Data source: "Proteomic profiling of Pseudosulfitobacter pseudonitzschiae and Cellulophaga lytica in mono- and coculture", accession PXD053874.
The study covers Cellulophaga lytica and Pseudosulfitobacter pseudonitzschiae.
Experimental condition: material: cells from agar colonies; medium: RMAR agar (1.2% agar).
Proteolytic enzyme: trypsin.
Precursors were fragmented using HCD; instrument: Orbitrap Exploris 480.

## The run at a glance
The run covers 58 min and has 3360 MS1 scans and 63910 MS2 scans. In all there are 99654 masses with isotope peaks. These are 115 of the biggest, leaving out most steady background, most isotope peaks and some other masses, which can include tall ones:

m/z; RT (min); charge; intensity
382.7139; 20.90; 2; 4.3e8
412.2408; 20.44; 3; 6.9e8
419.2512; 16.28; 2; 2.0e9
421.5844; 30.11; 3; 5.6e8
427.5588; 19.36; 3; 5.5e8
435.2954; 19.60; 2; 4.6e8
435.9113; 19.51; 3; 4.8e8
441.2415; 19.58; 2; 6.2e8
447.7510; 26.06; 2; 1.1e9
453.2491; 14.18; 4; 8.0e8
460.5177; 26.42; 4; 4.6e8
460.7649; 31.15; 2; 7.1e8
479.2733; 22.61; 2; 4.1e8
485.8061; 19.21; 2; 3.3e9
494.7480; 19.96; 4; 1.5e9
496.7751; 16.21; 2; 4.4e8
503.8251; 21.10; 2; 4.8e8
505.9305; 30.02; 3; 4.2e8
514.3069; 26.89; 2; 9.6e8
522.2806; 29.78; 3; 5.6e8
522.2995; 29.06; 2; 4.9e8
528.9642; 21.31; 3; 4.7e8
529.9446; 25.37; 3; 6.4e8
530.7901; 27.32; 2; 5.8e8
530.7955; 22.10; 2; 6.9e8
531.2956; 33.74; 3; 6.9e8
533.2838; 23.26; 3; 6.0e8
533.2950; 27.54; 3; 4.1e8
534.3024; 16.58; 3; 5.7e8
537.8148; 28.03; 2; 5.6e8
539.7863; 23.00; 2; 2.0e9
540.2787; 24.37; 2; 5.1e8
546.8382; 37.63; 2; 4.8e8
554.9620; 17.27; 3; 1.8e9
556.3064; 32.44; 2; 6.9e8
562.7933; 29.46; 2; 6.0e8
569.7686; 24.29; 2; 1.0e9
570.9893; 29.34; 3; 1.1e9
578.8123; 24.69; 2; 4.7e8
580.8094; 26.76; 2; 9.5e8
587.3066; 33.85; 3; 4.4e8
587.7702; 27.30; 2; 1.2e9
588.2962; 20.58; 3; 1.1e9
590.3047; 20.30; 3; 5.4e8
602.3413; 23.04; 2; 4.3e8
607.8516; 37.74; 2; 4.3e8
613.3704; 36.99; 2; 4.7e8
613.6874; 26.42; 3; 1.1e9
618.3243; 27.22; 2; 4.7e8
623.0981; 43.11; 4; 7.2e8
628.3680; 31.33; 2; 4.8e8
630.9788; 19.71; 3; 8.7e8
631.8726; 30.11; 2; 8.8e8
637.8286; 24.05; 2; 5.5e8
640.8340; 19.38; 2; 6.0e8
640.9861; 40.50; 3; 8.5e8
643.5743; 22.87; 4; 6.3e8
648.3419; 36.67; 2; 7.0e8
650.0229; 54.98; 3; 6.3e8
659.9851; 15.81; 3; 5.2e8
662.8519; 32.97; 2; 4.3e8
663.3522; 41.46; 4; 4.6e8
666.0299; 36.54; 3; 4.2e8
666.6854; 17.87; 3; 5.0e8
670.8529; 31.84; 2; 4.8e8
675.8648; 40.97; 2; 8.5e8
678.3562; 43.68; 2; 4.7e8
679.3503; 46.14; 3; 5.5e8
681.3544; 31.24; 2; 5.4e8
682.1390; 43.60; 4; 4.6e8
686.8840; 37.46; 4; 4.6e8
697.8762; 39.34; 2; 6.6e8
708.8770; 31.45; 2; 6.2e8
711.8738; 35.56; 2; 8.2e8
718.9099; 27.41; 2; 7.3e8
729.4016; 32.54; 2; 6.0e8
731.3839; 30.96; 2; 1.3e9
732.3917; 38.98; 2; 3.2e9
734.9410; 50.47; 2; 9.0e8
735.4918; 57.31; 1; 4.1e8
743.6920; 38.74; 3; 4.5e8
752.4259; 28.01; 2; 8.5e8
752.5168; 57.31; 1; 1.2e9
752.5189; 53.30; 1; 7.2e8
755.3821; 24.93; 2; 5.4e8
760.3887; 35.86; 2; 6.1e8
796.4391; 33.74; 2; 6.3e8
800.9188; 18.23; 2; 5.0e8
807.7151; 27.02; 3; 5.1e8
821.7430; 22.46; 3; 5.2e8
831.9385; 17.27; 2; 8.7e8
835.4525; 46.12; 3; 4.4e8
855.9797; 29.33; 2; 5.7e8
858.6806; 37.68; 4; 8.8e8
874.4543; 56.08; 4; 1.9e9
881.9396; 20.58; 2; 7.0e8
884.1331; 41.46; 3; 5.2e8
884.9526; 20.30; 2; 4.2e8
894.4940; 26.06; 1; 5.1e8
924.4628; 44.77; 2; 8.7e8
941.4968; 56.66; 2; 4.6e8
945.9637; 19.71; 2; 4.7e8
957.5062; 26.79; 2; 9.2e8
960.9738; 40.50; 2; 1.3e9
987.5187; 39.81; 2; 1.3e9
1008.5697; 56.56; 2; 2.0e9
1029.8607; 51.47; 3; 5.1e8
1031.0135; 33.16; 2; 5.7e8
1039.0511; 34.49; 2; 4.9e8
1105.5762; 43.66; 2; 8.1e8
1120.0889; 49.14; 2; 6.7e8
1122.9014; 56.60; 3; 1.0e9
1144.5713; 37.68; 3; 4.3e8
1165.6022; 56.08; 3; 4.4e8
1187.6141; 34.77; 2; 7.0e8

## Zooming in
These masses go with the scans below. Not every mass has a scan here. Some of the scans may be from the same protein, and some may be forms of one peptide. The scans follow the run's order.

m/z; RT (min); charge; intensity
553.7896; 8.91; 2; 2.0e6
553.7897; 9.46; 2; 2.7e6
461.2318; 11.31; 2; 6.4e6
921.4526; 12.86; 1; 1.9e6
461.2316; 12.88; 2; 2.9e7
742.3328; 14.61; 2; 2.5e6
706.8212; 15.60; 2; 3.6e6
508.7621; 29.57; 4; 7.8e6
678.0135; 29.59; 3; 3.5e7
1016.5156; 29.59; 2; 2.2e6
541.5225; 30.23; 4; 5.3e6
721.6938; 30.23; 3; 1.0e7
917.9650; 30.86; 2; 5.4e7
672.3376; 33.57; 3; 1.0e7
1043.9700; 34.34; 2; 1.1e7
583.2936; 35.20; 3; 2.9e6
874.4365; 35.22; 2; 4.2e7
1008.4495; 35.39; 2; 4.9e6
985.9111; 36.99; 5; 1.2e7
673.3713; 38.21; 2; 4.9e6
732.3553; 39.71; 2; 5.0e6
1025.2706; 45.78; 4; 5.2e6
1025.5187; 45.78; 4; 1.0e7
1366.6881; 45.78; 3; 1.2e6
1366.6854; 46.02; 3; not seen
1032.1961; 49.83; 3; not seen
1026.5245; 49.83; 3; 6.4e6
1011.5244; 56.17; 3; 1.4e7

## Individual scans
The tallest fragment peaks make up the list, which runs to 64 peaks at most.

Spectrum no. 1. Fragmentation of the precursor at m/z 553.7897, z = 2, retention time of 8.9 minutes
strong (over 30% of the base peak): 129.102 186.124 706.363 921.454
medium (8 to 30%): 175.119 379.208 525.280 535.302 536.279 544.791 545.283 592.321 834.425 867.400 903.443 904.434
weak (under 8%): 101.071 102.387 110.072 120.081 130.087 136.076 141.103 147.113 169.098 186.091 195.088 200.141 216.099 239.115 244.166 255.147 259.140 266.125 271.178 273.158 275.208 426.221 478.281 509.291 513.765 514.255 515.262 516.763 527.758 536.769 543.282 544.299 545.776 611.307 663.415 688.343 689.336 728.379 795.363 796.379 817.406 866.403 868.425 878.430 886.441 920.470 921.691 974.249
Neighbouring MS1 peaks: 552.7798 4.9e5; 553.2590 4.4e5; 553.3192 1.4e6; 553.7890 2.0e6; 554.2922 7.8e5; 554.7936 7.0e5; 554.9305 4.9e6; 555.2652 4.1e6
Ions assigned: 175.119: y1 +R, 379.208: y3 +GF, 478.281: y4 +V, 592.321: y5 +N, 706.363: y6 +N, 834.425: y7 +Q, 921.454: y8 +S, 525.280: y9^2+ +K, 186.124: b2 +GK, 273.158: b3 +S, 515.262: b5 +QN, 728.379: b7 +NV, 689.336: y6-NH3, 817.406: y7-NH3, 903.443: y8-H2O, 904.434: y8-NH3, 516.763: y9-NH3^2+, 169.098: b2-NH3, 255.147: b3-H2O, 544.791: p-H2O^2+, 545.283: p-NH3^2+, 216.099: internal SQ, 101.071: Q immonium, 120.081: F immonium
Sequence: GKSQNNVGFR
Conf.: 99%
Could also be: none close
Protein: Membrane or secreted protein (Celly_1729, F0RBD1)

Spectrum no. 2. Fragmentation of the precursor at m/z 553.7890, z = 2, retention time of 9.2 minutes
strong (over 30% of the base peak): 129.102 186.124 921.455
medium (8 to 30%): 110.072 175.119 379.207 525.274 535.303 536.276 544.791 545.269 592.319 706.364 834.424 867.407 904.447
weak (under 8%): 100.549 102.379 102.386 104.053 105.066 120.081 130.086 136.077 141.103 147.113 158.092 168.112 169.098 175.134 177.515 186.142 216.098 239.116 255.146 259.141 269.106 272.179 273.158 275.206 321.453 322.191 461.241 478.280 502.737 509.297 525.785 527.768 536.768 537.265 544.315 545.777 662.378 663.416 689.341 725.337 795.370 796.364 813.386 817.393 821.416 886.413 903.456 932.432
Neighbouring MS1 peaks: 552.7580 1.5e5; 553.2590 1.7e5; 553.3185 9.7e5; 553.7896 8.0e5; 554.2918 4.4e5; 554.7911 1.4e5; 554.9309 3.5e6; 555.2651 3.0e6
Same precursor as scan 1 and at about the same time. Recurring here: scan 1's y1, y3, y4, y5, y6, y7, y8 and y9^2+.
Ions assigned: 175.119: y1 +R, 322.191: y2 +F, 379.207: y3 +G, 478.280: y4 +V, 592.319: y5 +N, 706.364: y6 +N, 834.424: y7 +Q, 921.455: y8 +S, 525.274: y9^2+ +K, 186.124: b2 +GK, 273.158: b3 +S, 158.092: y1-NH3, 689.341: y6-NH3, 817.393: y7-NH3, 903.456: y8-H2O, 168.112: b2-H2O, 169.098: b2-NH3, 255.146: b3-H2O, 544.791: p-H2O^2+, 545.269: p-NH3^2+, 216.098: internal SQ, 120.081: F immonium
Sequence: GKSQNNVGFR
Conf.: 99%
Could also be: none close
Protein: Membrane or secreted protein (Celly_1729, F0RBD1)

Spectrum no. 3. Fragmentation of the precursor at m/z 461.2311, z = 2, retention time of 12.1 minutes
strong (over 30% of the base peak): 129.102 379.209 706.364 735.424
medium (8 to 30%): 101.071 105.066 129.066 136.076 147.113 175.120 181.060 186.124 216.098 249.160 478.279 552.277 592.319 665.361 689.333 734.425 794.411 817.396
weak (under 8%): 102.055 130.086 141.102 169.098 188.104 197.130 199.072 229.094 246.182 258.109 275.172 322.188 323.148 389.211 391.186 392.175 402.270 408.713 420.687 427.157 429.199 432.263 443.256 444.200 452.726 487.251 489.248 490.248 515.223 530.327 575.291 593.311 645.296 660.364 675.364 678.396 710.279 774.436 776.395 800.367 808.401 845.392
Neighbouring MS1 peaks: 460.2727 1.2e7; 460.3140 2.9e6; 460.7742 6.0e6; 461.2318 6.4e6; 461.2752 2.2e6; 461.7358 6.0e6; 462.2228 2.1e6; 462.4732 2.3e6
Relative to scan 2, this peptide measures about 185.12 Da lighter. The peaks in common include that scan's y1, y2, y3, y4, y5 and y6.
Ions assigned: 175.120: y1 +R, 322.188: y2 +F, 379.209: y3 +G, 478.279: y4 +V, 592.319: y5 +N, 706.364: y6 +N, 216.098: b2 +SQ, 575.291: y5-NH3, 689.333: y6-NH3, 817.396: y7-NH3, 199.072: b2-NH3, 427.157: b4-NH3, 188.104: a2, 101.071: Q immonium
Sequence: SQNNVGFR
Conf.: 99%
Could also be: none close
Protein: Membrane or secreted protein (Celly_1729, F0RBD1)
Probable second peptide in the scan: GAEIYNGAK [z=2] - 129.066: b2, 147.113: y1, 258.109: b3, 275.172: y3, 552.277: y5, 665.361: y6

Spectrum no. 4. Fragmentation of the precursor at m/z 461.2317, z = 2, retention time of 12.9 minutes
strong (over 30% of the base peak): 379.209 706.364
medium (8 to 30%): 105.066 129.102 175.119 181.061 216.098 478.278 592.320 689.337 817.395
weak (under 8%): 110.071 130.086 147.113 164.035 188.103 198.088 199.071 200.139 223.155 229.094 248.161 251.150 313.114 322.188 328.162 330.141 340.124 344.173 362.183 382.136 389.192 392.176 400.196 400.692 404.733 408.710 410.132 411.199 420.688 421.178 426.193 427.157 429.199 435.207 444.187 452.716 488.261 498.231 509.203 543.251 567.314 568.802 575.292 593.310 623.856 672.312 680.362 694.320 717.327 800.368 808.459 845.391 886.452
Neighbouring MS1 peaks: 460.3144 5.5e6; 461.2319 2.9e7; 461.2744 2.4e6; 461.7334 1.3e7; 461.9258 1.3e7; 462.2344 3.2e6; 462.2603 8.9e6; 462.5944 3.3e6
The same precursor as scan 3. Shared peaks include scan 3's b2, y1, y2, y3, y4, y5 and y6.
Ions assigned: 175.119: y1 +R, 322.188: y2 +F, 379.209: y3 +G, 478.278: y4 +V, 592.320: y5 +N, 706.364: y6 +N, 216.098: b2 +SQ, 330.141: b3 +N, 444.187: b4 +N, 543.251: b5 +V, 362.183: y3-NH3, 575.292: y5-NH3, 689.337: y6-NH3, 817.395: y7-NH3, 198.088: b2-H2O, 199.071: b2-NH3, 313.114: b3-NH3, 427.157: b4-NH3, 188.103: a2, 452.716: p-NH3^2+, 229.094: internal NN, 328.162: internal NNV
Sequence: SQNNVGFR
Conf.: 99%
Could also be: none close
Protein: Membrane or secreted protein (Celly_1729, F0RBD1)

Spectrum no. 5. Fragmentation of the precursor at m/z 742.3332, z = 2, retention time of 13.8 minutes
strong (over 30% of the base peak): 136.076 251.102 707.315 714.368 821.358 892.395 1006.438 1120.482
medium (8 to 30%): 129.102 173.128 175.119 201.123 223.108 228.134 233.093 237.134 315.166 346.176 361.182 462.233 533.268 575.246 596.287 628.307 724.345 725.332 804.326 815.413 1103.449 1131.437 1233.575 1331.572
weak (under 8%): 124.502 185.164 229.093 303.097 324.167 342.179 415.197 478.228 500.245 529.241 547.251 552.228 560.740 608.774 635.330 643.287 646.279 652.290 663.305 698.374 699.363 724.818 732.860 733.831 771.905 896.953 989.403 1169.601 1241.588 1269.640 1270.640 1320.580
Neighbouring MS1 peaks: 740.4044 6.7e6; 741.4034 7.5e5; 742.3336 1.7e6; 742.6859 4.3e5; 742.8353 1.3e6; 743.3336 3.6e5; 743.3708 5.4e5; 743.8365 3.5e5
Ions assigned: 175.119: y1 +R, 361.182: y3 +GE, 462.233: y4 +T, 533.268: y5 +A, 707.315: y6 +C[+71.0371], 821.358: y7 +N, 892.395: y8 +A, 1006.438: y9 +N, 1120.482: y10 +N, 560.740: y10^2+, 1233.575: y11 +I, 1320.580: y12 +S, 251.102: b2 +YS, 478.228: b4 +IN, 663.305: b6 +NA, 804.326: y7-NH3, 989.403: y9-NH3, 1103.449: y10-NH3, 552.228: y10-NH3^2+, 608.774: y11-NH3^2+, 652.290: y12-NH3^2+, 233.093: b2-H2O, 346.176: b3-H2O, 575.246: b5-NH3, 646.279: b6-NH3, 223.108: a2, 733.831: p-NH3^2+, 173.128: internal SI-CO, 201.123: internal SI, 228.134: internal IN, 229.093: internal NN, 315.166: internal SIN, 342.179: internal INN, 136.076: Y immonium
Sequence: YSINNANC[+71.0371]ATGER
Conf.: 90%
Could also be: none close
Protein: Membrane or secreted protein (Celly_1729, F0RBD1)

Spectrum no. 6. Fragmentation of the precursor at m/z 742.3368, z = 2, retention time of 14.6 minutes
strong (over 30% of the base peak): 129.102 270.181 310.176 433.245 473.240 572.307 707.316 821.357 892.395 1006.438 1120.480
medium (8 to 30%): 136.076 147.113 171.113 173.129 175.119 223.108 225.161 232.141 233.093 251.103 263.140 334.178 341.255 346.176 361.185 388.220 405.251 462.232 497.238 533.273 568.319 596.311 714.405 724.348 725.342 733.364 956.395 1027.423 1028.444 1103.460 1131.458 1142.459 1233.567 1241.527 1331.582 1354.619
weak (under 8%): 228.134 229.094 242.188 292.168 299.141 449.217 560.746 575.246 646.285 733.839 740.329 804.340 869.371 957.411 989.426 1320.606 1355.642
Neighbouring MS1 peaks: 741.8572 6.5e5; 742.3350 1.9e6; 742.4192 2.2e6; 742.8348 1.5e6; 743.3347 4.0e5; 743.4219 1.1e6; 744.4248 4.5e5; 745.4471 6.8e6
Same precursor as scan 5. Recurring here: that scan's y6, y7, y8, y9, y10, y10^2+, y11 and y12.
Ions assigned: 175.119: y1 +R, 361.185: y3 +GE, 462.232: y4 +T, 533.273: y5 +A, 707.316: y6 +C[+71.0371], 821.357: y7 +N, 892.395: y8 +A, 1006.438: y9 +N, 1120.480: y10 +N, 560.746: y10^2+, 1233.567: y11 +I, 1320.606: y12 +S, 251.103: b2 +YS, 804.340: y7-NH3, 989.426: y9-NH3, 1103.460: y10-NH3, 233.093: b2-H2O, 346.176: b3-H2O, 575.246: b5-NH3, 646.285: b6-NH3, 223.108: a2, 136.076: Y immonium
Sequence: YSINNANC[+71.0371]ATGER
Conf.: 90%
Could also be: none close
Protein: Membrane or secreted protein (Celly_1729, F0RBD1)

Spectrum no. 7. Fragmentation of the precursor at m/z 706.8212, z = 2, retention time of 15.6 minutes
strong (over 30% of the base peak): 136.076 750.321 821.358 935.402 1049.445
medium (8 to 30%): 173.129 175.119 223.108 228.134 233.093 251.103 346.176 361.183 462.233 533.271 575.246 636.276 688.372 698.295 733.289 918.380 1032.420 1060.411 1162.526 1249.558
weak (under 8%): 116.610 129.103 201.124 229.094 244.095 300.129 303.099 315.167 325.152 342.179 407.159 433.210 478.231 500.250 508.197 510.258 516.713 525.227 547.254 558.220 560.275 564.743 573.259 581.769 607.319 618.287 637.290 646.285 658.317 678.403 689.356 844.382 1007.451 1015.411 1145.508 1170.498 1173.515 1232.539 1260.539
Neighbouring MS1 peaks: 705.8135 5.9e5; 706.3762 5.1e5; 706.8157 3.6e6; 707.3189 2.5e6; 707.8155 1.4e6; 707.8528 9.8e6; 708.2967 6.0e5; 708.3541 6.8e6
Against scan 5, the neutral mass is about 71.02 Da lighter. The peaks in common include that scan's b2, b4, y1, y3, y4 and y5. Moved by the same mass: that scan's y6 to 636.276, y7 to 750.321, y8 to 821.358, y9 to 935.402, y10 to 1049.445.
Ions assigned: 175.119: y1 +R, 361.183: y3 +GE, 462.233: y4 +T, 533.271: y5 +A, 636.276: y6 +C, 750.321: y7 +N, 821.358: y8 +A, 935.402: y9 +N, 1049.445: y10 +N, 525.227: y10^2+, 1162.526: y11 +I, 581.769: y11^2+, 1249.558: y12 +S, 251.103: b2 +YS, 478.231: b4 +IN, 733.289: y7-NH3, 918.380: y9-NH3, 1032.420: y10-NH3, 516.713: y10-NH3^2+, 1145.508: y11-NH3, 573.259: y11-NH3^2+, 1232.539: y12-NH3, 233.093: b2-H2O, 346.176: b3-H2O, 575.246: b5-NH3, 646.285: b6-NH3, 223.108: a2, 173.129: internal SI-CO, 201.124: internal SI, 228.134: internal IN, 229.094: internal NN, 300.129: internal NNA, 315.167: internal SIN, 342.179: internal INN, 136.076: Y immonium
Sequence: YSINNANCATGER
Conf.: 90%
Could also be: none close
Protein: Membrane or secreted protein (Celly_1729, F0RBD1)

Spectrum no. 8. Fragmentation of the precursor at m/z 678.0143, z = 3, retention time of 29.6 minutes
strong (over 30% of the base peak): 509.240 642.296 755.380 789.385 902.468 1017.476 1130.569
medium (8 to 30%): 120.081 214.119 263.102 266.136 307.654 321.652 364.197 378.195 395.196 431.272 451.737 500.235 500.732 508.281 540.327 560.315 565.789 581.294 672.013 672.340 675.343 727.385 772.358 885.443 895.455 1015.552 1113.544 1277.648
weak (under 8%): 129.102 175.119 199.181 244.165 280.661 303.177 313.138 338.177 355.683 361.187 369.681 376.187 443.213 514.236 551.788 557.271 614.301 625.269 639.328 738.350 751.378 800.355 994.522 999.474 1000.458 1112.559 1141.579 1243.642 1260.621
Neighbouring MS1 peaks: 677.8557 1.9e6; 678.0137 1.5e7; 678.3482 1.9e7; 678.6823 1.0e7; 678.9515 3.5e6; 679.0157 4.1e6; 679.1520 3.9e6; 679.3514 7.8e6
Ions assigned: 175.119: y1 +R, 303.177: y2 +Q, 431.272: y3 +K, 560.315: y4 +E, 280.661: y4^2+, 675.343: y5 +D, 338.177: y5^2+, 789.385: y6 +N, 395.196: y6^2+, 902.468: y7 +I, 451.737: y7^2+, 1015.552: y8 +L, 508.281: y8^2+, 1277.648: y10 +FD, 639.328: y10^2+, 514.236: b4, 642.296: b5 +Q, 321.652: b5^2+, 755.380: b6 +I, 378.195: b6^2+, 1017.476: b8 +FD, 509.240: b8^2+, 1130.569: b9 +L, 565.789: b9^2+, 1243.642: b10 +I, 772.358: y6-NH3, 885.443: y7-NH3, 1260.621: y10-NH3, 625.269: b5-NH3, 313.138: b5-NH3^2+, 738.350: b6-NH3, 369.681: b6-NH3^2+, 443.213: b7-NH3^2+, 999.474: b8-H2O, 500.235: b8-H2O^2+, 500.732: b8-NH3^2+, 1112.559: b9-H2O, 557.271: b9-NH3^2+, 614.301: a5, 727.385: a6, 672.013: p-H2O^3+, 672.340: p-NH3^3+, 263.102: internal FD, 376.187: internal IFD, 120.081: F immonium
Sequence: QRDNQIFDLINDEKQR
Conf.: 99%
Could also be: none close
Protein: Serine hydroxymethyltransferase (glyA, F0R9X8)

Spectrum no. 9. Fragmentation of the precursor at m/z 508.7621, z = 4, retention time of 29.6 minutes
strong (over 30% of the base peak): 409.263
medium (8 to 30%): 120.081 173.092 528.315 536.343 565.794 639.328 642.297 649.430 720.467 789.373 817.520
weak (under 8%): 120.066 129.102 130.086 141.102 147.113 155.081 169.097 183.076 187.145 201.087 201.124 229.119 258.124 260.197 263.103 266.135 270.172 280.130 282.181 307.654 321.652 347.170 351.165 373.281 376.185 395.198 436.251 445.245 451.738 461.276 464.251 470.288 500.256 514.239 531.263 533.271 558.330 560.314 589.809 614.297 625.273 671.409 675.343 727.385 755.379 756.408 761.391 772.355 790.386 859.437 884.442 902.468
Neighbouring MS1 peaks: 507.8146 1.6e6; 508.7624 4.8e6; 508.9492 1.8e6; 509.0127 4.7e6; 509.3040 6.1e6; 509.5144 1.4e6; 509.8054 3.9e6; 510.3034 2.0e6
Same neutral mass as scan 8, in a different charge state and at about the same time. Shared peaks include scan 8's b5^2+, b6, y4, y5, y6^2+, y7, y7^2+ and y10^2+.
Ions assigned: 560.314: y4, 675.343: y5 +D, 395.198: y6^2+ +N, 902.468: y7 +I, 451.738: y7^2+, 565.794: y9^2+ +DL, 639.328: y10^2+ +F, 464.251: y11^3+ +I, 514.239: b4, 642.297: b5 +Q, 321.652: b5^2+, 755.379: b6 +I, 772.355: y6-NH3, 625.273: b5-NH3, 884.442: b7-H2O, 614.297: a5, 727.385: a6, 376.185: internal IFD, 120.081: F immonium
Sequence: QRDNQIFDLINDEKQR
Conf.: 99%
Could also be: none close
Protein: Serine hydroxymethyltransferase (glyA, F0R9X8)
Probable second peptide in the scan: EAPAIYIIK [z=2] - 147.113: y1, 201.087: b2, 260.197: y2, 373.281: y3, 536.343: y4, 649.430: y5, 720.467: y6, 817.520: y7

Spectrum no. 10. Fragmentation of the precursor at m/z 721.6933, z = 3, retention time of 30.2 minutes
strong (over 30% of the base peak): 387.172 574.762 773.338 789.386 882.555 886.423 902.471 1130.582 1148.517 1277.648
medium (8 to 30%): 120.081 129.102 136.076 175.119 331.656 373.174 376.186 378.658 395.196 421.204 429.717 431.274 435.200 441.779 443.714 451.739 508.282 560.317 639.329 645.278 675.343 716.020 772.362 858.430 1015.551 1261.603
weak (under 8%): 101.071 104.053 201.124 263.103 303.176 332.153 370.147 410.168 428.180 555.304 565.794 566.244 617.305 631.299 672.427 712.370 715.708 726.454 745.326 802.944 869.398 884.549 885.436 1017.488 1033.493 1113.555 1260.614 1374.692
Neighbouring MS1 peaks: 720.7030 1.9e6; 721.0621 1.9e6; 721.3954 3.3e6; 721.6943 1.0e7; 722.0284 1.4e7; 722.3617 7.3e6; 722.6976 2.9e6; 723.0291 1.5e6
Compared with scan 8, this peptide measures about 131.04 Da heavier. The peaks in common include that scan's y6, y6^2+, y7, y7^2+, y8, y8^2+, y10 and y10^2+. Moved by the same mass, divided by the ion's charge: that scan's b4 to 645.278 (b5 here), b5 to 773.338 (b6 here), b5^2+ to 387.172 (b6^2+ here), b6 to 886.423 (b7 here), b6^2+ to 443.714 (b7^2+ here).
Ions assigned: 175.119: y1 +R, 303.176: y2 +Q, 431.274: y3 +K, 560.317: y4 +E, 675.343: y5 +D, 789.386: y6 +N, 395.196: y6^2+, 902.471: y7 +I, 451.739: y7^2+, 1015.551: y8 +L, 508.282: y8^2+, 1130.582: y9 +D, 565.794: y9^2+, 1277.648: y10 +F, 639.329: y10^2+, 645.278: b5, 773.338: b6 +Q, 387.172: b6^2+, 886.423: b7 +I, 443.714: b7^2+, 1033.493: b8 +F, 1148.517: b9 +D, 574.762: b9^2+, 1261.603: b10 +L, 631.299: b10^2+, 1374.692: b11 +I, 772.362: y6-NH3, 885.436: y7-NH3, 1113.555: y9-NH3, 1260.614: y10-NH3, 378.658: b6-NH3^2+, 869.398: b7-NH3, 435.200: b7-NH3^2+, 566.244: b9-NH3^2+, 858.430: a7, 716.020: p-NH3^3+, 263.103: internal FD, 373.174: internal DEK, 376.186: internal IFD, 101.071: Q immonium, 104.053: M immonium, 120.081: F immonium
Sequence: MQRDNQIFDLINDEKQR
Conf.: 99%
Could also be: none close
Protein: Serine hydroxymethyltransferase (glyA, F0R9X8)

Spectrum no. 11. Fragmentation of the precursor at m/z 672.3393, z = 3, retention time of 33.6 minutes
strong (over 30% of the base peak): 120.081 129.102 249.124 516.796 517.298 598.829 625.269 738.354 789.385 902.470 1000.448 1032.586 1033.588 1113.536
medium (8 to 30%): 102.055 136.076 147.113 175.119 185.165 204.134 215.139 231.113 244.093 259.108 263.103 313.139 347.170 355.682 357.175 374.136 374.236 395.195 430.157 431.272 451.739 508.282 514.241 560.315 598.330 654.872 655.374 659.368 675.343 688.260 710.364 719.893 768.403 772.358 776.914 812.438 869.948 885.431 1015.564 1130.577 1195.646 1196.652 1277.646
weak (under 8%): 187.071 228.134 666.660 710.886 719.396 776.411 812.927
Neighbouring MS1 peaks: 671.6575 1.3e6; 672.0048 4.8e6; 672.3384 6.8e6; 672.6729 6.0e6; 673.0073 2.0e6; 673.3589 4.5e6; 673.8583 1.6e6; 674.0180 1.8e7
Compared with scan 9, the neutral mass is about 17.02 Da lighter. The peaks in common include that scan's y4, y5, y6^2+, y7 and y7^2+. Shifted by that mass, divided by the ion's charge: that scan's b5 to 625.269, b5^2+ to 313.139, b6 to 738.354.
Ions assigned: 175.119: y1 +R, 431.272: y3 +KQ, 560.315: y4 +E, 675.343: y5 +D, 789.385: y6 +N, 395.195: y6^2+, 902.470: y7 +I, 451.739: y7^2+, 1015.564: y8 +L, 508.282: y8^2+, 1130.577: y9 +D, 1277.646: y10 +F, 625.269: b5, 313.139: b5^2+, 738.354: b6 +I, 885.431: b7 +F, 1000.448: b8 +D, 1113.536: b9 +L, 772.358: y6-NH3, 666.660: p-NH3^3+, 228.134: internal IN, 263.103: internal FD, 514.241: internal RDNQ, 102.055: E immonium, 120.081: F immonium
Sequence: (pyro)-QRDNQIFDLINDEKQR
Conf.: 99%
Could also be: none close
Protein: Serine hydroxymethyltransferase (glyA, F0R9X8)

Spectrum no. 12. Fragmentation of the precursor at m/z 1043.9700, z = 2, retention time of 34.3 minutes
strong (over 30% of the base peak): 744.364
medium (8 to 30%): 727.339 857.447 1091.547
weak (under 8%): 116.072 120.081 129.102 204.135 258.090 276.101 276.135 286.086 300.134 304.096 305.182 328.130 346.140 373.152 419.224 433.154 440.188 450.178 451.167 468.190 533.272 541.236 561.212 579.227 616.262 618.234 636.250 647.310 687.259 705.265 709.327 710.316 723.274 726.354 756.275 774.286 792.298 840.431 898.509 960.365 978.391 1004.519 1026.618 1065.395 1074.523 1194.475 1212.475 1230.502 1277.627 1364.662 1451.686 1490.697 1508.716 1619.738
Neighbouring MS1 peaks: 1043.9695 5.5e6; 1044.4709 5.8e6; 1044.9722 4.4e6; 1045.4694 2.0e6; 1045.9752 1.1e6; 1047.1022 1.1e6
Ions assigned: 204.135: y2 +GK, 305.182: y3 +T, 419.224: y4 +N, 533.272: y5 +N, 647.310: y6 +N, 744.364: y7 +P, 857.447: y8 +I, 1004.519: y9 +F, 1091.547: y10 +S, 1277.627: y11 +W, 1364.662: y12 +S, 1451.686: y13 +S, 726.354: y13^2+, 1508.716: y14 +G, 304.096: b2 +EC[+71.0371], 451.167: b3 +F, 579.227: b4 +Q, 636.250: b5 +G, 723.274: b6 +S, 1230.502: b10, 129.102: y1-H2O, 727.339: y7-NH3, 840.431: y8-NH3, 1074.523: y10-NH3, 1490.697: y14-H2O, 1619.738: y15-NH3, 286.086: b2-H2O, 433.154: b3-H2O, 561.212: b4-H2O, 618.234: b5-H2O, 705.265: b6-H2O, 792.298: b7-H2O, 978.391: b8-H2O, 1065.395: b9-H2O, 1212.475: b10-H2O, 276.101: a2, 276.135: internal FQ, 440.188: internal PNNN, 450.178: internal C[+71.0371]FQ, 541.236: internal PNNNT, 120.081: F immonium
Sequence: EC[+71.0371]FQGSSWSFIPNNNTGK
Conf.: 90%
Could also be: none close
Protein: Membrane or secreted protein (Celly_1729, F0RBD1)

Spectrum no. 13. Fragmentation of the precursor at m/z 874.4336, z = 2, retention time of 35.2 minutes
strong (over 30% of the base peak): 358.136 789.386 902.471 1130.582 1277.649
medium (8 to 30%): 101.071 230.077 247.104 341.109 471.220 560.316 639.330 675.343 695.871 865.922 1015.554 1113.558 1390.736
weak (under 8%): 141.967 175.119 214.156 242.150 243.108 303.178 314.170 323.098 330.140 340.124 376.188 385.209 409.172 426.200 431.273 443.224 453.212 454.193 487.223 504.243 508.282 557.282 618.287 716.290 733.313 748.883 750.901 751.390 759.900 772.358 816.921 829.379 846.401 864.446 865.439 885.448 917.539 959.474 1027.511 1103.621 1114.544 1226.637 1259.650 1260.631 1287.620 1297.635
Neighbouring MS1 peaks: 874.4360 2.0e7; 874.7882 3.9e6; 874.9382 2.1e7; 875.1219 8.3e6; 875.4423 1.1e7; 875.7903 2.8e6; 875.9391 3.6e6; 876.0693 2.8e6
Against scan 9, this peptide measures about 284.17 Da lighter. Shared peaks include that scan's y4, y5, y7 and y10^2+. Shifted by that mass: that scan's b4 to 230.077 (b2 here), b5 to 358.136 (b3 here), b6 to 471.220 (b4 here).
Ions assigned: 175.119: y1 +R, 303.178: y2 +Q, 431.273: y3 +K, 560.316: y4 +E, 675.343: y5 +D, 789.386: y6 +N, 902.471: y7 +I, 1015.554: y8 +L, 508.282: y8^2+, 1130.582: y9 +D, 1277.649: y10 +F, 639.330: y10^2+, 1390.736: y11 +I, 695.871: y11^2+, 759.900: y12^2+ +Q, 816.921: y13^2+ +N, 230.077: b2 +DN, 358.136: b3 +Q, 471.220: b4 +I, 618.287: b5 +F, 733.313: b6 +D, 846.401: b7 +L, 772.358: y6-NH3, 885.448: y7-NH3, 443.224: y7-NH3^2+, 1113.558: y9-NH3, 557.282: y9-NH3^2+, 1259.650: y10-H2O, 1260.631: y10-NH3, 750.901: y12-H2O^2+, 751.390: y12-NH3^2+, 340.124: b3-H2O, 341.109: b3-NH3, 453.212: b4-H2O, 454.193: b4-NH3, 716.290: b6-NH3, 829.379: b7-NH3, 330.140: a3, 865.922: p-NH3^2+, 214.156: internal QI-CO, 242.150: internal QI, 243.108: internal NQ, 376.188: internal IFD, 504.243: internal QIFD, 101.071: Q immonium
Sequence: DNQIFDLINDEKQR
Conf.: 99%
Could also be: none close
Protein: Serine hydroxymethyltransferase (glyA, F0R9X8)
Probable second peptide in the scan: AAQTLRDDLELVNGVYPEFSKEK [z=3] - 864.446: y7, 1027.511: y8, 1226.637: b11, 1297.635: y11

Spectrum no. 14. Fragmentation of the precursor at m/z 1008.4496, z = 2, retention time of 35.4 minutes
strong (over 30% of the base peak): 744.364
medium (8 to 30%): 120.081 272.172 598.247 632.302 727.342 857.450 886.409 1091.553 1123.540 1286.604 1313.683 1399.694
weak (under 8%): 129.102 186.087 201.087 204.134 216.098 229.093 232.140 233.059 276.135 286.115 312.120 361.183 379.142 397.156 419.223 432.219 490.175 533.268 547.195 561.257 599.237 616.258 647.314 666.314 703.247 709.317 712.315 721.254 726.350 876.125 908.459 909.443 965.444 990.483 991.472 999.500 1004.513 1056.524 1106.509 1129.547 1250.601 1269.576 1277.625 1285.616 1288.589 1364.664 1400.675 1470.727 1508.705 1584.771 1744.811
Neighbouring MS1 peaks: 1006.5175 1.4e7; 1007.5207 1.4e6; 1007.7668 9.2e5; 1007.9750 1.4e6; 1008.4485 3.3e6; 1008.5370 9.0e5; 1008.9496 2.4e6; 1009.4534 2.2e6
Relative to scan 12, this peptide measures about 71.04 Da lighter. The peaks in common include that scan's y7, y8, y9, y10, y11, y12, y13^2+ and y14. Moved by the same mass: that scan's b2 to 233.059.
Ions assigned: 204.134: y2 +GK, 419.223: y4 +NT, 533.268: y5 +N, 647.314: y6 +N, 744.364: y7 +P, 857.450: y8 +I, 1004.513: y9 +F, 1091.553: y10 +S, 1277.625: y11 +W, 1364.664: y12 +S, 726.350: y13^2+ +S, 1508.705: y14 +G, 233.059: b2 +EC, 129.102: y1-H2O, 727.342: y7-NH3, 490.175: b4-H2O, 547.195: b5-H2O, 721.254: b7-H2O, 186.087: internal QG, 216.098: internal NT, 229.093: internal NN, 276.135: internal FQ, 379.142: internal CFQ, 120.081: F immonium
Sequence: ECFQGSSWSFIPNNNTGK
Conf.: 90%
Could also be: none close
Protein: Membrane or secreted protein (Celly_1729, F0RBD1)

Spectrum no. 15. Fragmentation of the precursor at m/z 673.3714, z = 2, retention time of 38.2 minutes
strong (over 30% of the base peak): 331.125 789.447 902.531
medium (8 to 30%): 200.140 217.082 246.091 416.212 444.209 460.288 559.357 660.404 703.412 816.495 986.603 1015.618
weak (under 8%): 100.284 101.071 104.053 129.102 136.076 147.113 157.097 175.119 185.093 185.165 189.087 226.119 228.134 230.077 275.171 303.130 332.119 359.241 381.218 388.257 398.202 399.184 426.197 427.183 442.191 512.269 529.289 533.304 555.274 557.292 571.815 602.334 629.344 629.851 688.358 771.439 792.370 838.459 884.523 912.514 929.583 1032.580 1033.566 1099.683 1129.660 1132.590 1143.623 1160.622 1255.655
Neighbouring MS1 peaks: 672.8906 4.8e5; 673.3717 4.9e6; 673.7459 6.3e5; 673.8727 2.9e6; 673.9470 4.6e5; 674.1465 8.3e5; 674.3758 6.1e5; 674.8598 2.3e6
Ions assigned: no assignments
Sequence: no reliable match

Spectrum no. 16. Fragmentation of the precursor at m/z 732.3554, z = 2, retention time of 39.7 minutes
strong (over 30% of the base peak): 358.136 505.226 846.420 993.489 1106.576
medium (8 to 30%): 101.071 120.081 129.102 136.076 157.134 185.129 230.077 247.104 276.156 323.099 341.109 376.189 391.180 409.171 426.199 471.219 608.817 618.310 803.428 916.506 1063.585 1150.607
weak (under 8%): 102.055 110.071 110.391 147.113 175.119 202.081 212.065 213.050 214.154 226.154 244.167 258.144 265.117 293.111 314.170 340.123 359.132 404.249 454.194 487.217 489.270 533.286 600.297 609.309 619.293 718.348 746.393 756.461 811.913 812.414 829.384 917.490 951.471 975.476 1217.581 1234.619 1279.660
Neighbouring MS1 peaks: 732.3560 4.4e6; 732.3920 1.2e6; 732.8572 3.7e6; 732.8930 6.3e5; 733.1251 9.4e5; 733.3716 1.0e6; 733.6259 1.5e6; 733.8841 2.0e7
Compared with scan 13, this peptide measures about 284.16 Da lighter. The peaks in common include that scan's b2, b3 and b4. Moved by the same mass: scan 13's y3 to 147.113 (y1 here), y4 to 276.156 (y2 here), y5 to 391.180 (y3 here), y6 to 505.226 (y4 here), y7 to 618.310 (y5 here).
Ions assigned: 147.113: y1 +K, 276.156: y2 +E, 391.180: y3 +D, 505.226: y4 +N, 618.310: y5 +I, 846.420: y7 +DL, 993.489: y8 +F, 1106.576: y9 +I, 1234.619: y10 +Q, 230.077: b2 +DN, 358.136: b3 +Q, 471.219: b4 +I, 129.102: y1-H2O, 258.144: y2-H2O, 487.217: y4-H2O, 600.297: y5-H2O, 975.476: y8-H2O, 608.817: y10-H2O^2+, 609.309: y10-NH3^2+, 212.065: b2-H2O, 213.050: b2-NH3, 340.123: b3-H2O, 341.109: b3-NH3, 454.194: b4-NH3, 202.081: a2, 376.189: internal IFD, 489.270: internal IFDL, 101.071: Q immonium, 102.055: E immonium, 120.081: F immonium
Sequence: DNQIFDLINDEK
Conf.: 99%
Could also be: none close
Protein: Serine hydroxymethyltransferase (glyA, F0R9X8)
Probable second peptide in the scan: ALESFLGNVEGSLK [z=2] - 185.129: b2, 314.170: b3, 404.249: y4, 803.428: y8, 916.506: y9, 1063.585: y10, 1150.607: y11, 1279.660: y12

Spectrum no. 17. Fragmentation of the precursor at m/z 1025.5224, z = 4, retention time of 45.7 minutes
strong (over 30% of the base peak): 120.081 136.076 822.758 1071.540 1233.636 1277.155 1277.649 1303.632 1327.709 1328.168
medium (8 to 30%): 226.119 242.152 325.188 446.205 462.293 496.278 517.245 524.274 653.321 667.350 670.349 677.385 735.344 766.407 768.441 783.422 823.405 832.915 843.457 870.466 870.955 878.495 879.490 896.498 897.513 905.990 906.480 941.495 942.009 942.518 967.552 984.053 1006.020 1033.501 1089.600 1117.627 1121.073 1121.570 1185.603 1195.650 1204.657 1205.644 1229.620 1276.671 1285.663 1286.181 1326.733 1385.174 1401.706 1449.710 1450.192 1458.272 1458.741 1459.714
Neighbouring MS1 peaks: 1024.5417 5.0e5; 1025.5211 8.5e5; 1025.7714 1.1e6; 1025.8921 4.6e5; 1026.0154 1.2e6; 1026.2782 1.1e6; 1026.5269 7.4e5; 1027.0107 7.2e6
Ions assigned: 677.385: y6, 870.466: y16^2+, 905.990: y17^2+ +A, 941.495: y18^2+ +A, 1006.020: y19^2+ +E, 1071.540: y20^2+ +M, 1121.073: y21^2+ +V, 1233.636: y23^2+ +PQ, 822.758: y23^3+, 1277.155: y24^2+ +S, 242.152: b2 +QL, 670.349: b6, 783.422: b7 +L, 896.498: b8 +I, 967.552: b9 +A, 1449.710: y27-NH3^2+, 524.274: b5-NH3, 653.321: b6-NH3, 766.407: b7-NH3, 878.495: b8-H2O, 879.490: b8-NH3, 226.119: internal PQ, 325.188: internal PQV, 120.081: F immonium, 136.076: Y immonium, 1121.570: y21^2+ 13C, 1277.649: y24^2+ 13C
Sequence: QLEGIELIASENFTSPQVMEAAGSVLTNKYAEGYPGKR picked at isotope +1
Conf.: 85%
Could also be: none close
Protein: Serine hydroxymethyltransferase (glyA, F0R9X8)

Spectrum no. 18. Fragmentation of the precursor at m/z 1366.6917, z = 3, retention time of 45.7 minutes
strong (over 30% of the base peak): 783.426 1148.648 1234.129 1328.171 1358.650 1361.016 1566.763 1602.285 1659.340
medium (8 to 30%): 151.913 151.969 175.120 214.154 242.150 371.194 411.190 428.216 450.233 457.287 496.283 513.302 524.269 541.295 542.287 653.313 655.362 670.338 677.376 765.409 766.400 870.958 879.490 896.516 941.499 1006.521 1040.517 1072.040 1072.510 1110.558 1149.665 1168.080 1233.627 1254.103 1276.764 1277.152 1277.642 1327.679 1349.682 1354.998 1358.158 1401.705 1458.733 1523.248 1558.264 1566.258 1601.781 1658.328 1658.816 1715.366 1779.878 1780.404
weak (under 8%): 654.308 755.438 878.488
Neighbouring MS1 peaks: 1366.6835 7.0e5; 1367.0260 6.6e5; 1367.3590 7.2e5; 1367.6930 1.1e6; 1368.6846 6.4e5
Ions assigned: 175.120: y1 +R, 457.287: y4 +PGK, 677.376: y6 +GY, 1040.517: y9 +YAE, 941.499: y18^2+, 1233.627: y23^2+, 1277.152: y24^2+ +S, 1327.679: y25^2+ +T, 1566.258: y29^2+, 1601.781: y30^2+ +A, 1658.328: y31^2+ +I, 242.150: b2 +QL, 371.194: b3 +E, 428.216: b4 +G, 541.295: b5 +I, 670.338: b6 +E, 783.426: b7 +L, 896.516: b8 +I, 411.190: b4-NH3, 524.269: b5-NH3, 653.313: b6-NH3, 765.409: b7-H2O, 766.400: b7-NH3, 878.488: b8-H2O, 879.490: b8-NH3, 1602.285: b30-H2O^2+, 214.154: a2, 513.302: a5, 1361.016: p-NH3^3+, 1234.129: y23^2+ 13C, 1277.642: y24^2+ 13C, 1658.816: y31^2+ 13C
Sequence: QLEGIELIASENFTSPQVMEAAGSVLTNKYAEGYPGKR
Conf.: 90%
Could also be: none close
Protein: Serine hydroxymethyltransferase (glyA, F0R9X8)

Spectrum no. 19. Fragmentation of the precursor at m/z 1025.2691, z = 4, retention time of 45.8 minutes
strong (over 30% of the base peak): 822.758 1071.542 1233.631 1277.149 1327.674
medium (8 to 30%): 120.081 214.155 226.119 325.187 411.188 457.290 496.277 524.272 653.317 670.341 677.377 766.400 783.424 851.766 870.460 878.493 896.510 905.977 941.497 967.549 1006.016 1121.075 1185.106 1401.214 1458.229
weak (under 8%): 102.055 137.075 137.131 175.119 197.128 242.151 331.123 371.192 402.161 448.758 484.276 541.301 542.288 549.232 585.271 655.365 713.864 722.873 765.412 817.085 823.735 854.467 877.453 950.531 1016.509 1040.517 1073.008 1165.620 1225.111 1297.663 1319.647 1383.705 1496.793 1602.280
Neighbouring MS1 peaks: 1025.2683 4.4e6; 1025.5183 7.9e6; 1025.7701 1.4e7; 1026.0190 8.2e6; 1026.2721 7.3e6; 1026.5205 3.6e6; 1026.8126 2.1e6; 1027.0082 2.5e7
Same neutral mass as scan 18, at another charge and at about the same time. Recurring here: scan 18's y1, y4, y6, y9, y18^2+, y23^2+, y24^2+ and y25^2+.
Ions assigned: 175.119: y1 +R, 457.290: y4 +PGK, 677.377: y6 +GY, 877.453: y8 +AE, 1040.517: y9 +Y, 1383.705: y12 +TNK, 1496.793: y13 +L, 870.460: y16^2+ +GSV, 905.977: y17^2+ +A, 941.497: y18^2+ +A, 1006.016: y19^2+ +E, 1071.542: y20^2+ +M, 1121.075: y21^2+ +V, 1185.106: y22^2+ +Q, 1233.631: y23^2+ +P, 822.758: y23^3+, 1277.149: y24^2+ +S, 851.766: y24^3+, 1327.674: y25^2+ +T, 1401.214: y26^2+ +F, 1458.229: y27^2+ +N, 242.151: b2 +QL, 371.192: b3 +E, 541.301: b5 +GI, 670.341: b6 +E, 783.424: b7 +L, 896.510: b8 +I, 967.549: b9 +A, 1297.663: b12 +SEN, 1225.111: y23-NH3^2+, 411.188: b4-NH3, 524.272: b5-NH3, 653.317: b6-NH3, 765.412: b7-H2O, 766.400: b7-NH3, 878.493: b8-H2O, 950.531: b9-NH3, 1165.620: b11-H2O, 214.155: a2, 226.119: internal PQ, 325.187: internal PQV, 331.123: internal SEN, 402.161: internal ASEN, 585.271: internal PQVME, 102.055: E immonium, 120.081: F immonium
Sequence: QLEGIELIASENFTSPQVMEAAGSVLTNKYAEGYPGKR
Conf.: 99%
Could also be: none close
Protein: Serine hydroxymethyltransferase (glyA, F0R9X8)

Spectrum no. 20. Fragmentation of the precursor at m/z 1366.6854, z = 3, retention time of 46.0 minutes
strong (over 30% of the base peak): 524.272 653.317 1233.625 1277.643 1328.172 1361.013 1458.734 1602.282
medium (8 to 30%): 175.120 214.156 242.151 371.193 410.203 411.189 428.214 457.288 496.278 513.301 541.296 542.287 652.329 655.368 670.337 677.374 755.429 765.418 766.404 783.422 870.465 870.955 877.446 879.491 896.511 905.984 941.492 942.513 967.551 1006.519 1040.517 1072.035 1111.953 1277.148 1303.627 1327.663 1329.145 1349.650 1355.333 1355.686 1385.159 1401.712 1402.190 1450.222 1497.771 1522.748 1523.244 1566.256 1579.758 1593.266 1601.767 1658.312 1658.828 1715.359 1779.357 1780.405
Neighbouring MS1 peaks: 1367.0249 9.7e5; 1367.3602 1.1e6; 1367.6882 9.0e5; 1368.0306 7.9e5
The same neutral mass as scan 19, in a different charge state and at about the same time. Shared peaks include that scan's y8, y9, y16^2+, y17^2+, y18^2+, y23^2+, y24^2+ and y25^2+.
Ions assigned: 175.120: y1 +R, 457.288: y4 +PGK, 677.374: y6 +GY, 877.446: y8 +AE, 1040.517: y9 +Y, 870.465: y16^2+, 905.984: y17^2+ +A, 941.492: y18^2+ +A, 1233.625: y23^2+, 1277.148: y24^2+ +S, 1327.663: y25^2+ +T, 1522.748: y28^2+ +ENF, 1566.256: y29^2+ +S, 1601.767: y30^2+ +A, 1658.312: y31^2+ +I, 1779.357: y33^2+ +EL, 242.151: b2 +QL, 371.193: b3 +E, 428.214: b4 +G, 541.296: b5 +I, 670.337: b6 +E, 783.422: b7 +L, 896.511: b8 +I, 967.551: b9 +A, 1593.266: y30-NH3^2+, 410.203: b4-H2O, 411.189: b4-NH3, 524.272: b5-NH3, 652.329: b6-H2O, 653.317: b6-NH3, 765.418: b7-H2O, 766.404: b7-NH3, 879.491: b8-NH3, 1602.282: b30-H2O^2+, 214.156: a2, 513.301: a5, 755.429: a7, 1361.013: p-NH3^3+, 1277.643: y24^2+ 13C, 1328.172: y25^2+ 13C, 1523.244: y28^2+ 13C, 1658.828: y31^2+ 13C
Sequence: QLEGIELIASENFTSPQVMEAAGSVLTNKYAEGYPGKR
Conf.: 99%
Could also be: none close
Protein: Serine hydroxymethyltransferase (glyA, F0R9X8)

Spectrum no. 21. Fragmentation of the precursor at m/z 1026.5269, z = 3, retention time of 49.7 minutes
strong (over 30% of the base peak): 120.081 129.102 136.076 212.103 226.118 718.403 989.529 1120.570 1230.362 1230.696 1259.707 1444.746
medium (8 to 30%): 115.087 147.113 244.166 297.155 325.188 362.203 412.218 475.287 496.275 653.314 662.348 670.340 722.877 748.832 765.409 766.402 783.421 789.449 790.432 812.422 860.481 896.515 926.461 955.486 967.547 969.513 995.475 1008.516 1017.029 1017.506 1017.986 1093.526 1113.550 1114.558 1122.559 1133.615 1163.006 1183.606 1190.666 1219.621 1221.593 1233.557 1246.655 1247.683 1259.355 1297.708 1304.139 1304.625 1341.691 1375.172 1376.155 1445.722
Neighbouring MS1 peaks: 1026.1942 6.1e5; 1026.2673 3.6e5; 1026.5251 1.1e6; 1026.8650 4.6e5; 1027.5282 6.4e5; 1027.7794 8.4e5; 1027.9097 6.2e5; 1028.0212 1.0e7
Ions assigned: 147.113: y1 +K, 362.203: y3 +TN, 475.287: y4 +L, 718.403: y7 +GSV, 789.449: y8 +A, 860.481: y9 +A, 989.529: y10 +E, 1120.570: y11 +M, 1219.621: y12 +V, 722.877: y14^2+ +PQ, 766.402: y15^2+ +S, 670.340: b6, 783.421: b7 +L, 896.515: b8 +I, 967.547: b9 +A, 1183.606: b11 +SE, 1444.746: b13 +NF, 129.102: y1-H2O, 653.314: b6-NH3, 765.409: b7-H2O, 325.188: internal PQV, 412.218: internal SPQV, 120.081: F immonium
Sequence: QLEGIELIASENFTSPQVMEAAGSVLTNK picked at isotope +1
Conf.: 95%
Could also be: none close
Protein: Serine hydroxymethyltransferase (glyA, F0R9X8)

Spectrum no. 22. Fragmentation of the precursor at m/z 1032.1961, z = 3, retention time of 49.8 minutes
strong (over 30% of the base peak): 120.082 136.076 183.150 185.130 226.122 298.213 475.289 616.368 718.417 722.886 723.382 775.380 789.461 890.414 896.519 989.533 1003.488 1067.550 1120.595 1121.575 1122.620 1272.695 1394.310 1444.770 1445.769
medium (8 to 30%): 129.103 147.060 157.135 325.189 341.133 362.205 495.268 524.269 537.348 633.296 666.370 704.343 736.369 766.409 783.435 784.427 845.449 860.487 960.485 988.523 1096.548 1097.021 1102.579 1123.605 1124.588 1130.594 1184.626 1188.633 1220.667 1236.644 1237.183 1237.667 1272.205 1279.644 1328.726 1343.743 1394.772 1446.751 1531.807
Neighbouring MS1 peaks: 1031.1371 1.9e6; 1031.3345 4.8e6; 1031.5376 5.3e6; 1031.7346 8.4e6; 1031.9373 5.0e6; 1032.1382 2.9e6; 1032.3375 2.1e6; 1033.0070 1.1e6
Ions assigned: 362.205: y3 +TNK, 475.289: y4 +L, 718.417: y7 +GSV, 789.461: y8 +A, 860.487: y9 +A, 989.533: y10 +E, 495.268: y10^2+, 783.435: b7, 896.519: b8 +I, 1444.770: b13, 129.103: y1-H2O, 524.269: b5-NH3, 766.409: b7-NH3, 1279.644: b12-H2O, 120.082: F immonium, 1445.769: b13 13C
Sequence: QLEGIELIASENFTSPQVM(ox)EAAGSVLTNK picked at isotope +2
Conf.: 90%
Could also be: none close
Protein: Serine hydroxymethyltransferase (glyA, F0R9X8)

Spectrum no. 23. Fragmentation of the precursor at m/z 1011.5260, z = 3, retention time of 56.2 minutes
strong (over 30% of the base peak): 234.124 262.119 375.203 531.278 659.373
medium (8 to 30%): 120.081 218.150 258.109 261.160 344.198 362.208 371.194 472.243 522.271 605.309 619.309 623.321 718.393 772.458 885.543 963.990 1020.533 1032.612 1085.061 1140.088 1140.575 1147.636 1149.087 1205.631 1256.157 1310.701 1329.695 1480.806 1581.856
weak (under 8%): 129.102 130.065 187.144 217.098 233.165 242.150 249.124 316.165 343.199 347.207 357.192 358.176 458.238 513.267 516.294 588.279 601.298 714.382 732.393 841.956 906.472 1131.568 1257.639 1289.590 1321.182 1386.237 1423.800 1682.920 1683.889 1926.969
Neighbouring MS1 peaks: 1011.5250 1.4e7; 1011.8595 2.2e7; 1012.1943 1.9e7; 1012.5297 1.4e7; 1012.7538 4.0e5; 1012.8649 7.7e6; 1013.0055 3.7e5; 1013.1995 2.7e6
Ions assigned: 218.150: y2 +AK, 531.278: y5 +PTD, 659.373: y6 +K, 772.458: y7 +I, 885.543: y8 +L, 1032.612: y9 +F, 1147.636: y10 +D, 1310.701: y11 +Y, 1480.806: y13 +GL, 1581.856: y14 +T, 841.956: y15^2+ +T, 906.472: y16^2+ +E, 1926.969: y17 +D, 963.990: y17^2+, 1020.533: y18^2+ +I, 1085.061: y19^2+ +E, 1149.087: y20^2+ +Q, 1205.631: y21^2+ +I, 1256.157: y22^2+ +T, 1329.695: y23^2+ +F, 1386.237: y24^2+ +I, 262.119: b2 +NF, 375.203: b3 +I, 522.271: b4 +F, 623.321: b5 +T, 129.102: y1-H2O, 513.267: y5-H2O, 732.393: y13-NH3^2+, 1140.088: y20-H2O^2+, 1140.575: y20-NH3^2+, 1321.182: y23-NH3^2+, 357.192: b3-H2O, 358.176: b3-NH3, 605.309: b5-H2O, 718.393: b6-H2O, 234.124: a2, 347.207: a3, 233.165: internal FI-CO, 242.150: internal IQ, 249.124: internal FT, 258.109: internal QE, 261.160: internal FI, 343.199: internal TIQ, 344.198: internal IFT-H2O, 362.208: internal IFT, 371.194: internal IQE, 472.243: internal TIQE, 120.081: F immonium
Sequence: NFIFTIQEIDETTGLYDFLIKPTDAK
Conf.: 99%
Could also be: none close
Protein: Membrane or secreted protein (Celly_1729, F0RBD1)

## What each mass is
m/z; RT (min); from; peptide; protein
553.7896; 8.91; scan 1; GKSQNNVGFR; Membrane or secreted protein (F0RBD1)
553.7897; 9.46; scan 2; GKSQNNVGFR; Membrane or secreted protein (F0RBD1)
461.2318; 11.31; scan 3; SQNNVGFR; Membrane or secreted protein (F0RBD1)
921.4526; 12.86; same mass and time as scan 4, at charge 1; SQNNVGFR; Membrane or secreted protein (F0RBD1)
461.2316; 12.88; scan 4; SQNNVGFR; Membrane or secreted protein (F0RBD1)
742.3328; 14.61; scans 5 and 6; YSINNANC[+71.0371]ATGER; Membrane or secreted protein (F0RBD1)
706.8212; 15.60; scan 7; YSINNANCATGER; Membrane or secreted protein (F0RBD1)
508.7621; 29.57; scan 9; QRDNQIFDLINDEKQR; glyA
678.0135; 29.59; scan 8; QRDNQIFDLINDEKQR; glyA
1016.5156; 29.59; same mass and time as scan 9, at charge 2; QRDNQIFDLINDEKQR; glyA
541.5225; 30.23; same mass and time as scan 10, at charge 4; MQRDNQIFDLINDEKQR; glyA
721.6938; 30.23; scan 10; MQRDNQIFDLINDEKQR; glyA
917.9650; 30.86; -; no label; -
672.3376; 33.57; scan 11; (pyro)-QRDNQIFDLINDEKQR; glyA
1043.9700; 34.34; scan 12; EC[+71.0371]FQGSSWSFIPNNNTGK; Membrane or secreted protein (F0RBD1)
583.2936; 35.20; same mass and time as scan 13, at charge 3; DNQIFDLINDEKQR; glyA
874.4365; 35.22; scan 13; DNQIFDLINDEKQR; glyA
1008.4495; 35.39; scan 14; ECFQGSSWSFIPNNNTGK; Membrane or secreted protein (F0RBD1)
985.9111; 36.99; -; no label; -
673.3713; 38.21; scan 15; no label; -
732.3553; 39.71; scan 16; DNQIFDLINDEK; glyA
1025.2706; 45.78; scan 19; QLEGIELIASENFTSPQVMEAAGSVLTNKYAEGYPGKR; glyA
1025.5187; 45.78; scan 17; QLEGIELIASENFTSPQVMEAAGSVLTNKYAEGYPGKR picked at isotope +1; glyA
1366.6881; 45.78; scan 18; QLEGIELIASENFTSPQVMEAAGSVLTNKYAEGYPGKR; glyA
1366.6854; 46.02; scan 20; QLEGIELIASENFTSPQVMEAAGSVLTNKYAEGYPGKR; glyA
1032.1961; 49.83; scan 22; QLEGIELIASENFTSPQVM(ox)EAAGSVLTNK picked at isotope +2; glyA
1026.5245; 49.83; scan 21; QLEGIELIASENFTSPQVMEAAGSVLTNK picked at isotope +1; glyA
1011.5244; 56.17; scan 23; NFIFTIQEIDETTGLYDFLIKPTDAK; Membrane or secreted protein (F0RBD1)

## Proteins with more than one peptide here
- Scans 1, 2, 3, 4, 5, 6, 7, 12, 14 and 23: 5 peptides of Membrane or secreted protein (Celly_1729, F0RBD1). These scans cover residues 57-123 of its 158 residues.
- Scans 8, 9, 10, 11, 13, 16, 17, 18, 19, 20, 21 and 22: 6 peptides of Serine hydroxymethyltransferase (glyA, F0R9X8). These scans cover residues 1-55 of its 423 residues.